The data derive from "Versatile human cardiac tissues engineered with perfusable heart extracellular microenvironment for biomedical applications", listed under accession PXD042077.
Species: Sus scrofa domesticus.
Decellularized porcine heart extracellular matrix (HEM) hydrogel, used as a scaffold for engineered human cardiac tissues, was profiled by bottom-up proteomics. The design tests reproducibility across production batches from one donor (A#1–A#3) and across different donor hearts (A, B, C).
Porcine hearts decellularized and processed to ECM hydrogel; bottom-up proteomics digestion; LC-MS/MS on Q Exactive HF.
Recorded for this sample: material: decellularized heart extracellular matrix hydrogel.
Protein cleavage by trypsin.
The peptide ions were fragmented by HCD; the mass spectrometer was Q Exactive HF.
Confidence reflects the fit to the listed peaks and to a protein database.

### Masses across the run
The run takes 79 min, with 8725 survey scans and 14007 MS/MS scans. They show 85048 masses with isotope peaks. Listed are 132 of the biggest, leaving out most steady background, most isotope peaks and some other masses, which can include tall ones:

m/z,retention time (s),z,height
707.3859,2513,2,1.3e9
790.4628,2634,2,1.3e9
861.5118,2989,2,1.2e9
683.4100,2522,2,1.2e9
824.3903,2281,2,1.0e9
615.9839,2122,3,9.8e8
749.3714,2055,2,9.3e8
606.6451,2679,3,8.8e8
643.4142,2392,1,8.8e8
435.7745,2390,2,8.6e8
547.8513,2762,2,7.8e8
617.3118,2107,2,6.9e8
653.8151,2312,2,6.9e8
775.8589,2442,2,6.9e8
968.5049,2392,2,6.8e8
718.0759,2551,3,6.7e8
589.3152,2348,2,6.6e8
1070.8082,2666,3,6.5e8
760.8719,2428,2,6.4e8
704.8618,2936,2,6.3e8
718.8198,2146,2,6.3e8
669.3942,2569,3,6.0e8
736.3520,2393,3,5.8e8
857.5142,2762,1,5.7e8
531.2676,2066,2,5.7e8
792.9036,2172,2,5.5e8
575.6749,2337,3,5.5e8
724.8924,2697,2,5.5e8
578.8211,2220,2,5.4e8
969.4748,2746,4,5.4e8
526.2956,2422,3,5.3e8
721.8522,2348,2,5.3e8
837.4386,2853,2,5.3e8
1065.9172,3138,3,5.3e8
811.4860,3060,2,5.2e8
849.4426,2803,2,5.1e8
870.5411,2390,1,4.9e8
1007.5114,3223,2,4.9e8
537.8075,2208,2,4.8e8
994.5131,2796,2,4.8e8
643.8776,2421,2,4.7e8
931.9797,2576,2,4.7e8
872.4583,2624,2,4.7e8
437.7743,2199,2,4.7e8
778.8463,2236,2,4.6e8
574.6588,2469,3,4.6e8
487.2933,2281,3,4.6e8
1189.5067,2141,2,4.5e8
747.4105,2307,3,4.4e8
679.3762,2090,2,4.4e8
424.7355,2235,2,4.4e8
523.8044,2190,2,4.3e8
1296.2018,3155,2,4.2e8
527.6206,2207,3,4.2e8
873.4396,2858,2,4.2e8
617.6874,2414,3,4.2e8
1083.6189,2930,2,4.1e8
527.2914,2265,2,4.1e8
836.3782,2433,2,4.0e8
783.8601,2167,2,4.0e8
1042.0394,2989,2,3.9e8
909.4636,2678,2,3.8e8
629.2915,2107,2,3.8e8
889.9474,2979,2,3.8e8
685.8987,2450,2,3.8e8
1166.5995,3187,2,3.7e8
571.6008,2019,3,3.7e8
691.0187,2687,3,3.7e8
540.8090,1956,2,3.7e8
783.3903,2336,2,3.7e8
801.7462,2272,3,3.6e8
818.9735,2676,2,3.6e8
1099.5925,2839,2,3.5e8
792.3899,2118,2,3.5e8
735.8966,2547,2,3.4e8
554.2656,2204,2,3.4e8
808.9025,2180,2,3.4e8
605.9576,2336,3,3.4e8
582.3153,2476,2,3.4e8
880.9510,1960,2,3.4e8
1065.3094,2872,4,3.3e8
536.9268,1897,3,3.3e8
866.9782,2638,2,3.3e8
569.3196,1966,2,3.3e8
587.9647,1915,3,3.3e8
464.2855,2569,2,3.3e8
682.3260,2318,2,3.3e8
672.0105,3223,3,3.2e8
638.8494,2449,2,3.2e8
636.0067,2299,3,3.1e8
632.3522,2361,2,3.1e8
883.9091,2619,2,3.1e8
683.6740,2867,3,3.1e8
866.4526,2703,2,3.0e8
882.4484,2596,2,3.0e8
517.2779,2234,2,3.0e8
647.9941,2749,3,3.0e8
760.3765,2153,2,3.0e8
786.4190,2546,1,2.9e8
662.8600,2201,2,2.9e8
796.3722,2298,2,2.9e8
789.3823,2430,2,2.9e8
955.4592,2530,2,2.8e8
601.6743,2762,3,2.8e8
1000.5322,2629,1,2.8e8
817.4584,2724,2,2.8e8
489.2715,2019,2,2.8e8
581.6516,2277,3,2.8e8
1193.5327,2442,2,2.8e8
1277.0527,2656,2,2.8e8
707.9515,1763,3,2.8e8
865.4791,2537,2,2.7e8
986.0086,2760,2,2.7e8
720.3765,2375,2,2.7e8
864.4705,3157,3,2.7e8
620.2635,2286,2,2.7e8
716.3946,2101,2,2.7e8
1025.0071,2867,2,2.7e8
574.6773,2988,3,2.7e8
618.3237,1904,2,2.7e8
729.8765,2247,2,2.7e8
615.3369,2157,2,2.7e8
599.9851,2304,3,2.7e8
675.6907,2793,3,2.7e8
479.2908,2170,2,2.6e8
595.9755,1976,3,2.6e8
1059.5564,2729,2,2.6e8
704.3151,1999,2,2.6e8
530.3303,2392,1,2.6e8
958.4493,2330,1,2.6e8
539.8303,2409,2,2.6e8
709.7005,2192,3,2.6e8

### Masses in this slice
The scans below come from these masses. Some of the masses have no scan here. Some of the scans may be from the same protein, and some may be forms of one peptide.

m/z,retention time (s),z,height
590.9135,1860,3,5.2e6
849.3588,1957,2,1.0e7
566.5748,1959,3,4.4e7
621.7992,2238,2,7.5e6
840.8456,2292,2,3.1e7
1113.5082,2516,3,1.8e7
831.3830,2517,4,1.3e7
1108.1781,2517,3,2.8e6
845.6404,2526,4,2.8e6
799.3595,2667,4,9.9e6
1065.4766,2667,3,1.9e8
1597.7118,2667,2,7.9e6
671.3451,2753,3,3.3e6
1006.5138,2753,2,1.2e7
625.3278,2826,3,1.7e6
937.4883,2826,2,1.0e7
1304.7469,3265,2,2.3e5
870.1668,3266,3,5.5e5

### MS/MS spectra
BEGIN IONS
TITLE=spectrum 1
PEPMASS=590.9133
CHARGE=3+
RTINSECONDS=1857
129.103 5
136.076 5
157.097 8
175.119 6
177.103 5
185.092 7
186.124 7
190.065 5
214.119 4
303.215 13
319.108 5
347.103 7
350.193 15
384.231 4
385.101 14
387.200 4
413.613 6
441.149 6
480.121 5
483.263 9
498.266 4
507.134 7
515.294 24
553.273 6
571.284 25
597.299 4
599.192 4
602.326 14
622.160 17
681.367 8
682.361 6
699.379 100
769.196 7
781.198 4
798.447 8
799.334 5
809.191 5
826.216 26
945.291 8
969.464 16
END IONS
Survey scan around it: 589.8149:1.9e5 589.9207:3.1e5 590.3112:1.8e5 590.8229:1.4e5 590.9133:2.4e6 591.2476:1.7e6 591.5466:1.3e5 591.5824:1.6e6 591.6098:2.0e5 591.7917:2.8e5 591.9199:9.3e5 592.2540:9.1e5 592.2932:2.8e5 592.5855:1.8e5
Proposed sequence: (cam)-C(cam)EC(cam)DM(ox)GFVPSPDRK
Confidence: moderate, 75%
Other candidates: none close
Peak annotations: 303.215 (y2); 515.294 (y4); 602.326 (y5); 699.379 (y6); 350.193 (y6 2+); 798.447 (y7); 347.103 (b2); 507.134 (b3); 622.160 (b4); 769.196 (b5); 826.216 (b6); 129.103 (y1-H2O); 498.266 (y4-NH3); 681.367 (y6-H2O); 190.065 (a1); 319.108 (a2); 157.097 (PS-CO internal); 185.092 (PS internal); 480.121 (C(cam)DM(ox)G internal); 553.273 (PSPDR internal)

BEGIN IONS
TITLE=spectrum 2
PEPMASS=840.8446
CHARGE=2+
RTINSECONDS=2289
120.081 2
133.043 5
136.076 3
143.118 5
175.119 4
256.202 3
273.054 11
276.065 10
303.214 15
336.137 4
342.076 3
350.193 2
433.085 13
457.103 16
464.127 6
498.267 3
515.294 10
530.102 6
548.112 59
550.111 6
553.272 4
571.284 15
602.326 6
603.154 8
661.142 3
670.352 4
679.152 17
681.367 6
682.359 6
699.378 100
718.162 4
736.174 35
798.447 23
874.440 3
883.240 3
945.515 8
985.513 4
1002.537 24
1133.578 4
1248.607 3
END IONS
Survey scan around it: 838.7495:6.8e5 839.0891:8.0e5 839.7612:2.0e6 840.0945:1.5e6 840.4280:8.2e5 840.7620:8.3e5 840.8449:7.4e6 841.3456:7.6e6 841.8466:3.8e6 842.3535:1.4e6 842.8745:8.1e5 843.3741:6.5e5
Proposed sequence: C(pyrocam)EC(cam)DMGFVPSPDRK
Confidence: moderate, 75%
Other candidates: none close
Peak annotations: 303.214 (y2); 515.294 (y4); 602.326 (y5); 699.378 (y6); 798.447 (y7); 945.515 (y8); 1002.537 (y9); 1133.578 (y10); 1248.607 (y11); 273.054 (b2); 433.085 (b3); 548.112 (b4); 679.152 (b5); 736.174 (b6); 883.240 (b7); 498.267 (y4-NH3); 681.367 (y6-H2O); 682.359 (y6-NH3); 985.513 (y9-NH3); 530.102 (b4-H2O); 661.142 (b5-H2O); 718.162 (b6-H2O); 276.065 (C(cam)D internal); 336.137 (MGF internal); 464.127 (C(cam)DMG internal); 553.272 (PSPDR internal); 120.081 (F immonium); 133.043 (C(cam) immonium)

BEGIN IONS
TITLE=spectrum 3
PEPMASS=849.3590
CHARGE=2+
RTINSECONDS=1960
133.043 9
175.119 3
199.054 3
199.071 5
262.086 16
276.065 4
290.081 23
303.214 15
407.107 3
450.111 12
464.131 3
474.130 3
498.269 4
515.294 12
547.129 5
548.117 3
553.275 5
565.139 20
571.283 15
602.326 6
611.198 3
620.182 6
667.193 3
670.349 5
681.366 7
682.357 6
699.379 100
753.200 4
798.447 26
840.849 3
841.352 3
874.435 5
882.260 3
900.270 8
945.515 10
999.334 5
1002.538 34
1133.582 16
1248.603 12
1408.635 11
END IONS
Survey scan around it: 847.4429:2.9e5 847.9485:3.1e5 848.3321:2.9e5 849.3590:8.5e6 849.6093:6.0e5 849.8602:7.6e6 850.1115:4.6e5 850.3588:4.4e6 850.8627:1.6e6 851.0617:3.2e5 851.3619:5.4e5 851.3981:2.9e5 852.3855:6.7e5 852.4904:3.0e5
Proposed sequence: C(cam)EC(cam)DMGFVPSPDRK
Confidence: very high, 99%
Other candidates: none close
Peak annotations: 303.214 (y2); 515.294 (y4); 602.326 (y5); 699.379 (y6); 798.447 (y7); 945.515 (y8); 1002.538 (y9); 1133.582 (y10); 1248.603 (y11); 1408.635 (y12); 290.081 (b2); 450.111 (b3); 565.139 (b4); 753.200 (b6); 900.270 (b7); 999.334 (b8); 498.269 (y4-NH3); 681.366 (y6-H2O); 682.357 (y6-NH3); 547.129 (b4-H2O); 882.260 (b7-H2O); 133.043 (a1); 262.086 (a2); 840.849 (prec-NH3 2+); 276.065 (C(cam)D internal); 407.107 (C(cam)DM internal); 464.131 (C(cam)DMG internal); 553.275 (PSPDR internal); 841.352 (prec-NH3 2+ 13C)

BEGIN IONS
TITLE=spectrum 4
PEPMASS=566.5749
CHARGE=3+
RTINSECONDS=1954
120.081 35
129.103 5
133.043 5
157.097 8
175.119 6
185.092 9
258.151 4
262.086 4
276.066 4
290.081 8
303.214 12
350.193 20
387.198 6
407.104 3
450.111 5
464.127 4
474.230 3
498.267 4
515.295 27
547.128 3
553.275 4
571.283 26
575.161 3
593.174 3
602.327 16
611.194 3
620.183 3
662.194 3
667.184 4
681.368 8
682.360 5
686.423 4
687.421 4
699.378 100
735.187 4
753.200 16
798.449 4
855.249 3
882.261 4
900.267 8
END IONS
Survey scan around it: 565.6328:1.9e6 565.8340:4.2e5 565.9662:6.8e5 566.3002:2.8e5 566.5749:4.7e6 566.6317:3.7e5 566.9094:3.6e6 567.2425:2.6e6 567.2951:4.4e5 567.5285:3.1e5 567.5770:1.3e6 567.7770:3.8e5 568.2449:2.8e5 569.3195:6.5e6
Same neutral mass as scan 3, in a different charge state and at about the same time. Recurring here: scan 3's b3, b6, b7, y2, y4, y5, y6 and y7.
Proposed sequence: C(cam)EC(cam)DMGFVPSPDRK
Confidence: very high, 99%
Other candidates: none close
Peak annotations: 303.214 (y2); 515.295 (y4); 258.151 (y4 2+); 602.327 (y5); 699.378 (y6); 350.193 (y6 2+); 798.449 (y7); 290.081 (b2); 450.111 (b3); 753.200 (b6); 900.267 (b7); 129.103 (y1-H2O); 498.267 (y4-NH3); 681.368 (y6-H2O); 547.128 (b4-H2O); 735.187 (b6-H2O); 882.261 (b7-H2O); 133.043 (a1); 262.086 (a2); 157.097 (PS-CO internal); 185.092 (PS internal); 276.066 (C(cam)D internal); 407.104 (C(cam)DM internal); 464.127 (C(cam)DMG internal); 553.275 (PSPDR internal); 120.081 (F immonium)

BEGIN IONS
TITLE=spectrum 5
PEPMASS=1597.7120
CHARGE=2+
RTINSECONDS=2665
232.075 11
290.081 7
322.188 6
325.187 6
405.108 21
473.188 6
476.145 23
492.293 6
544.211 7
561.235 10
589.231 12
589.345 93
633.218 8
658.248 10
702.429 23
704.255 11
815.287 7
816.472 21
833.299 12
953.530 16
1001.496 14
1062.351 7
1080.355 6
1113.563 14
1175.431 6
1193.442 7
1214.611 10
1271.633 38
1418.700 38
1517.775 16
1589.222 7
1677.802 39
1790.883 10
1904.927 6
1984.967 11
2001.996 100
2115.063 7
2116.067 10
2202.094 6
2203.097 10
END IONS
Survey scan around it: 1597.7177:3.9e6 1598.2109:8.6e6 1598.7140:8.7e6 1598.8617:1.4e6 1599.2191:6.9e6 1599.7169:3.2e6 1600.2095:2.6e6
Proposed sequence: AC(cam)EDIDEC(cam)SLPNIC(cam)VFGTC(cam)HNLPGLFR
Confidence: very high, 99%
Other candidates: none close
Peak annotations: 322.188 (y2); 492.293 (y4); 589.345 (y5); 702.429 (y6); 816.472 (y7); 953.530 (y8); 1113.563 (y9); 1214.611 (y10); 1271.633 (y11); 1418.700 (y12); 1517.775 (y13); 1677.802 (y14); 1790.883 (y15); 1904.927 (y16); 2001.996 (y17); 1001.496 (y17 2+); 2115.063 (y18); 2202.094 (y19); 232.075 (b2); 476.145 (b4); 589.231 (b5); 704.255 (b6); 833.299 (b7); 1080.355 (b9); 1193.442 (b10); 1984.967 (y17-NH3); 815.287 (b7-H2O); 1062.351 (b9-H2O); 1175.431 (b10-H2O); 561.235 (a5); 290.081 (C(cam)E internal); 325.187 (LPN internal); 405.108 (C(cam)ED internal); 473.188 (EDID internal); 2116.067 (y18 13C); 2203.097 (y19 13C)

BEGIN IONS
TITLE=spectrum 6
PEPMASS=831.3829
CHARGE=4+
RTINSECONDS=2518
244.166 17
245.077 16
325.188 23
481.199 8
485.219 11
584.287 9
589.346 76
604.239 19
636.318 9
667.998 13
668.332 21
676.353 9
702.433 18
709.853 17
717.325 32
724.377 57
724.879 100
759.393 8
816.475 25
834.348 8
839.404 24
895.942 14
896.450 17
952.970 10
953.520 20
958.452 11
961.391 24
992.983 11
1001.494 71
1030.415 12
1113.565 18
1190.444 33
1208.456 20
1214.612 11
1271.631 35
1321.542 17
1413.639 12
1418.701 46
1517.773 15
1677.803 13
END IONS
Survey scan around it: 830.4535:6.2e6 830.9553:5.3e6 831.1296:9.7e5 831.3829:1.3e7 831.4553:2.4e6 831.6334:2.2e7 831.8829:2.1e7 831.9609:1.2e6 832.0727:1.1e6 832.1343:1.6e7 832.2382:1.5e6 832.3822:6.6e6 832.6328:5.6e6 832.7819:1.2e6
Against scan 5, the neutral mass is about 128.09 Da heavier. Recurring here: scan 5's y7, y9, y10, y11, y12, y13, y14 and y17 2+. Shifted by that mass: scan 5's b4 to 604.239 (b5 here), b5 to 717.325 (b6 here), b7 to 961.391 (b8 here), b9 to 1208.456 (b10 here), b10 to 1321.542 (b11 here).
Proposed sequence: KAC(cam)EDIDEC(cam)SLPNIC(cam)VFGTC(cam)HNLPGLFR
Confidence: very high, 99%
Other candidates: none close
Peak annotations: 589.346 (y5); 702.433 (y6); 816.475 (y7); 1113.565 (y9); 1214.612 (y10); 1271.631 (y11); 636.318 (y11 2+); 1418.701 (y12); 709.853 (y12 2+); 1517.773 (y13); 759.393 (y13 2+); 1677.803 (y14); 839.404 (y14 2+); 895.942 (y15 2+); 952.970 (y16 2+); 1001.494 (y17 2+); 667.998 (y17 3+); 604.239 (b5); 717.325 (b6); 961.391 (b8); 481.199 (b8 2+); 1208.456 (b10); 1321.542 (b11); 992.983 (y17-NH3 2+); 1190.444 (b10-H2O); 245.077 (ED internal); 325.188 (LPN internal); 485.219 (PNIC(cam) internal); 584.287 (PNIC(cam)V internal); 668.332 (y17 3+ 13C); 896.450 (y15 2+ 13C)

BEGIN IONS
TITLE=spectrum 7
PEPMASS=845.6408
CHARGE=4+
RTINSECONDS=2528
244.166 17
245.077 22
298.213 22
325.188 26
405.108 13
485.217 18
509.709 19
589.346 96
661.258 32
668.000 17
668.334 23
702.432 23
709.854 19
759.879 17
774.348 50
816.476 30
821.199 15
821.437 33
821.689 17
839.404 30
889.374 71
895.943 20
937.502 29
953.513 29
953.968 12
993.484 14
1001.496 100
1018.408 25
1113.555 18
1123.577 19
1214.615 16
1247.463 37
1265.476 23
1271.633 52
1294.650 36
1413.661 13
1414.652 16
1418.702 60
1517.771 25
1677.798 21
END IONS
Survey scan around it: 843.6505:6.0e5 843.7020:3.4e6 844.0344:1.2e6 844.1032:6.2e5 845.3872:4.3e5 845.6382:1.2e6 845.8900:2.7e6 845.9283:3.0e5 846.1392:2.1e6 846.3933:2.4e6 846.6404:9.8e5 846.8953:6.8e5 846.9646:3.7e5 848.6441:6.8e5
Compared with scan 6, the neutral mass is about 57.03 Da heavier. Recurring here: that scan's y12, y12 2+, y13, y14, y14 2+, y15 2+, y17 2+ and y17 3+. Shifted by that mass, divided by the ion's charge: scan 6's b5 to 661.258, b6 to 774.348, b8 to 1018.408, b8 2+ to 509.709, b10 to 1265.476.
Proposed sequence: (cam)-KAC(cam)EDIDEC(cam)SLPNIC(cam)VFGTC(cam)HNLPGLFR
Confidence: low, 60%
Other candidates: K(cam)AC(cam)EDIDEC(cam)SLPNIC(cam)VFGTC(cam)HNLPGLFR - very low, 5%
Localization is not certain.
Peak annotations (top candidate): 589.346 (y5); 702.432 (y6); 816.476 (y7); 1113.555 (y9); 1214.615 (y10); 1271.633 (y11); 1418.702 (y12); 709.854 (y12 2+); 1517.771 (y13); 1677.798 (y14); 839.404 (y14 2+); 895.943 (y15 2+); 1001.496 (y17 2+); 668.000 (y17 3+); 661.258 (b5); 774.348 (b6); 889.374 (b7); 1018.408 (b8); 509.709 (b8 2+); 1265.476 (b10); 1247.463 (b10-H2O); 245.077 (ED internal); 325.188 (LPN internal); 405.108 (C(cam)ED internal); 485.217 (PNIC(cam) internal); 668.334 (y17 3+ 13C)

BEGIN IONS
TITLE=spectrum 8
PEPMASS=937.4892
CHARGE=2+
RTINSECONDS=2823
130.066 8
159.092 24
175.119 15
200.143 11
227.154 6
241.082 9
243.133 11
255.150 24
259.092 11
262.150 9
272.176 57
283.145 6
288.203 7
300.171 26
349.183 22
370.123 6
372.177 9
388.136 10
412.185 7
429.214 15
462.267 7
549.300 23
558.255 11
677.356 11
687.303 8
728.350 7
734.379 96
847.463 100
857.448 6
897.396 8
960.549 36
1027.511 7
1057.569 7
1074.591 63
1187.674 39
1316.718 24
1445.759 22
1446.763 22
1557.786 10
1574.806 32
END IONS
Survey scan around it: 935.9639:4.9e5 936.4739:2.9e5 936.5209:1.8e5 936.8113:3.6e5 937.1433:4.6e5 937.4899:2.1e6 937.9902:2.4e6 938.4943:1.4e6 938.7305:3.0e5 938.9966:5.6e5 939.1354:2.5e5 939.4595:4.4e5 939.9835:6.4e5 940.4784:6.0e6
Proposed sequence: WLEEELNILGQSISSR
Confidence: very high, 99%
Other candidates: none close
Peak annotations: 175.119 (y1); 262.150 (y2); 349.183 (y3); 462.267 (y4); 549.300 (y5); 677.356 (y6); 734.379 (y7); 847.463 (y8); 960.549 (y9); 1074.591 (y10); 1187.674 (y11); 1316.718 (y12); 1445.759 (y13); 1574.806 (y14); 300.171 (b2); 429.214 (b3); 558.255 (b4); 687.303 (b5); 1027.511 (b8); 1057.569 (y10-NH3); 1557.786 (y14-NH3); 897.396 (b7-NH3); 272.176 (a2); 241.082 (EE-H2O internal); 243.133 (LE internal); 259.092 (EE internal); 370.123 (EEE-H2O internal); 372.177 (LEE internal); 388.136 (EEE internal); 159.092 (W immonium); 1446.763 (y13 13C)

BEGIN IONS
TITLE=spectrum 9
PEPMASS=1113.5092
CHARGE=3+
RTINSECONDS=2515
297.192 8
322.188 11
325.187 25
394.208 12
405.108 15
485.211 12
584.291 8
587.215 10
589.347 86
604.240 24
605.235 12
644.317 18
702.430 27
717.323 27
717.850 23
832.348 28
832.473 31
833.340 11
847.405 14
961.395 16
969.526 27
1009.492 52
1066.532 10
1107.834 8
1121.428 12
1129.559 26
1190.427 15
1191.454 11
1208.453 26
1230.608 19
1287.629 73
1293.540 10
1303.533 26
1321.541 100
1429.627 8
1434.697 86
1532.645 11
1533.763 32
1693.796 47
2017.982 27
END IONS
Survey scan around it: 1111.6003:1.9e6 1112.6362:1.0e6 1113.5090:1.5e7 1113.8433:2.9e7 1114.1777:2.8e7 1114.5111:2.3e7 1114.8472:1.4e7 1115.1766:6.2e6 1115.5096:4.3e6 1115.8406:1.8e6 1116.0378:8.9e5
Proposed sequence: KAC(cam)EDIDEC(cam)SLPNIC(cam)VFGTC(cam)H(ox)NLPGLFR
Confidence: low, 40%
Other candidates: KAC(cam)EDIDEC(cam)SLPNIC(cam)VFGTC(cam)HNLP(ox)GLFR - very low, 5%
Localization is not certain.
Peak annotations (top candidate): 322.188 (y2); 589.347 (y5); 702.430 (y6); 969.526 (y8); 1129.559 (y9); 1230.608 (y10); 1287.629 (y11); 644.317 (y11 2+); 1434.697 (y12); 717.850 (y12 2+); 1533.763 (y13); 1693.796 (y14); 847.405 (y14 2+); 2017.982 (y17); 1009.492 (y17 2+); 604.240 (b5); 717.323 (b6); 832.348 (b7); 961.395 (b8); 1121.428 (b9); 1208.453 (b10); 1321.541 (b11); 1532.645 (b13); 587.215 (b5-NH3); 1303.533 (b11-H2O); 1293.540 (a11); 1107.834 (prec-NH3 3+); 325.187 (LPN internal); 405.108 (C(cam)ED internal); 584.291 (PNIC(cam)V internal)

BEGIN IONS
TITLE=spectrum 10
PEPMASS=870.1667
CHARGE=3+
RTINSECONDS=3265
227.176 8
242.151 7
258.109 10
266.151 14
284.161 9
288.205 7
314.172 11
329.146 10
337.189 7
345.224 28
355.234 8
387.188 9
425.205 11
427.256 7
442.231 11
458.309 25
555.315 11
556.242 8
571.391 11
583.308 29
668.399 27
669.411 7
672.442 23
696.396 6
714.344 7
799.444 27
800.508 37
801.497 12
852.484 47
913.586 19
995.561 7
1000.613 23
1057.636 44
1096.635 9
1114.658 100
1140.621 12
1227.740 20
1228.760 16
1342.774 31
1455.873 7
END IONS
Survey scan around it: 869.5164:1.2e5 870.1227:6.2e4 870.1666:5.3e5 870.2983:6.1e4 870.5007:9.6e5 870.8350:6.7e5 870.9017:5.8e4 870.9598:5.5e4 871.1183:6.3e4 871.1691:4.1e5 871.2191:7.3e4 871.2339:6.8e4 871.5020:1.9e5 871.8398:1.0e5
Proposed sequence: LLQEALMPVSALDLGGSLQTILGLR
Confidence: very high, 99%
Other candidates: none close
Peak annotations: 288.205 (y2); 345.224 (y3); 458.309 (y4); 571.391 (y5); 672.442 (y6); 800.508 (y7); 913.586 (y8); 1000.613 (y9); 1057.636 (y10); 1114.658 (y11); 1227.740 (y12); 1342.774 (y13); 1455.873 (y14); 227.176 (b2); 355.234 (b3); 555.315 (b5); 668.399 (b6); 799.444 (b7); 995.561 (b9); 1096.635 (y11-H2O); 242.151 (LQ internal); 258.109 (QE internal); 266.151 (PVS-H2O internal); 284.161 (PVS internal); 314.172 (EAL internal); 329.146 (QEA internal); 387.188 (SALD internal); 442.231 (LQEA internal); 583.308 (PVSALD internal)

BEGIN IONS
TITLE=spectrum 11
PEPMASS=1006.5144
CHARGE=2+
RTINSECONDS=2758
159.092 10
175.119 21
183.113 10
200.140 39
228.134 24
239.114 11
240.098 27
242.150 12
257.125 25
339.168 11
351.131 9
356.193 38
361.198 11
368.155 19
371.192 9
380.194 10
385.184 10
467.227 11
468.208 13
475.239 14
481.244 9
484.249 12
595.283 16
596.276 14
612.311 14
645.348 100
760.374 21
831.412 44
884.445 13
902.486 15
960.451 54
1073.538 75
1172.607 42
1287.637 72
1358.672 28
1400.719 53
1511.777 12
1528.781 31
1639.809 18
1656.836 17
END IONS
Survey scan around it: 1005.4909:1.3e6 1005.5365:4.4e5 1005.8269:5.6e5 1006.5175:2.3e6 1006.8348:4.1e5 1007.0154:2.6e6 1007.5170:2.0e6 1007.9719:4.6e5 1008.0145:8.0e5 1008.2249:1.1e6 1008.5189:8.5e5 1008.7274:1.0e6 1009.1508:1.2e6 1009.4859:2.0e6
Proposed sequence: NLQQQLDVLEADGLNWR
Confidence: very high, 99%
Other candidates: none close
Peak annotations: 175.119 (y1); 361.198 (y2); 475.239 (y3); 645.348 (y5); 760.374 (y6); 831.412 (y7); 960.451 (y8); 1073.538 (y9); 1172.607 (y10); 1287.637 (y11); 1400.719 (y12); 1528.781 (y13); 1656.836 (y14); 228.134 (b2); 356.193 (b3); 484.249 (b4); 612.311 (b5); 1639.809 (y14-NH3); 884.445 (y15-NH3 2+); 339.168 (b3-NH3); 467.227 (b4-NH3); 595.283 (b5-NH3); 200.140 (a2); 242.150 (LQ internal); 257.125 (QQ internal); 385.184 (QQQ internal); 159.092 (W immonium)

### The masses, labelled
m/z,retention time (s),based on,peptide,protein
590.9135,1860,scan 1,(cam)-C(cam)EC(cam)DM(ox)GFVPSPDRK (uncertain),"a variant or close relative of FBN1, if the peptide is right"
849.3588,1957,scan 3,C(cam)EC(cam)DMGFVPSPDRK,a variant or close relative of FBN1
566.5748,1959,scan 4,C(cam)EC(cam)DMGFVPSPDRK,a variant or close relative of FBN1
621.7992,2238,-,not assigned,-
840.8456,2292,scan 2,C(pyrocam)EC(cam)DMGFVPSPDRK (uncertain),"a variant or close relative of FBN1, if the peptide is right"
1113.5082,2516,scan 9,KAC(cam)EDIDEC(cam)SLPNIC(cam)VFGTC(cam)H(ox)NLPGLFR (only a guess),"a variant or close relative of FBN1, if the peptide is right"
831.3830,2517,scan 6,KAC(cam)EDIDEC(cam)SLPNIC(cam)VFGTC(cam)HNLPGLFR,a variant or close relative of FBN1
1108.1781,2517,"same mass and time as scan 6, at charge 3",KAC(cam)EDIDEC(cam)SLPNIC(cam)VFGTC(cam)HNLPGLFR,a variant or close relative of FBN1
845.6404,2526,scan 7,(cam)-KAC(cam)EDIDEC(cam)SLPNIC(cam)VFGTC(cam)HNLPGLFR (uncertain),"a variant or close relative of FBN1, if the peptide is right"
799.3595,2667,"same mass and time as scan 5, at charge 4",AC(cam)EDIDEC(cam)SLPNIC(cam)VFGTC(cam)HNLPGLFR,a variant or close relative of FBN1
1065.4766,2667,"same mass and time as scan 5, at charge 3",AC(cam)EDIDEC(cam)SLPNIC(cam)VFGTC(cam)HNLPGLFR,a variant or close relative of FBN1
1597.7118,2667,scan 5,AC(cam)EDIDEC(cam)SLPNIC(cam)VFGTC(cam)HNLPGLFR,a variant or close relative of FBN1
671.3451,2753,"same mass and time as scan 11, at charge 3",NLQQQLDVLEADGLNWR,Coiled-coil domain-containing protein 141 (A0A8D0Z1M2)
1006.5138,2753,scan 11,NLQQQLDVLEADGLNWR,Coiled-coil domain-containing protein 141 (A0A8D0Z1M2)
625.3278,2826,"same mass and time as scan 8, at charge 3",WLEEELNILGQSISSR,Coiled-coil domain-containing protein 141 (A0A8D0Z1M2)
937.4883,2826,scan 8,WLEEELNILGQSISSR,Coiled-coil domain-containing protein 141 (A0A8D0Z1M2)
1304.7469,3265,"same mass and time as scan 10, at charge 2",LLQEALMPVSALDLGGSLQTILGLR,Coiled-coil domain-containing protein 141 (A0A8D0Z1M2)
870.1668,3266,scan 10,LLQEALMPVSALDLGGSLQTILGLR,Coiled-coil domain-containing protein 141 (A0A8D0Z1M2)

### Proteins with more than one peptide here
- Scans 3, 4, 5 and 6: 3 peptides of Fibrillin-1 (FBN1, Q9TV36) or of its close relatives. Scans 1, 2, 7 and 9 may belong here too.
- Scans 8, 10 and 11: 3 peptides of Coiled-coil domain-containing protein 141 (A0A8D0Z1M2). These scans cover residues 542-557, 700-724 and 867-883 of its 1528 residues.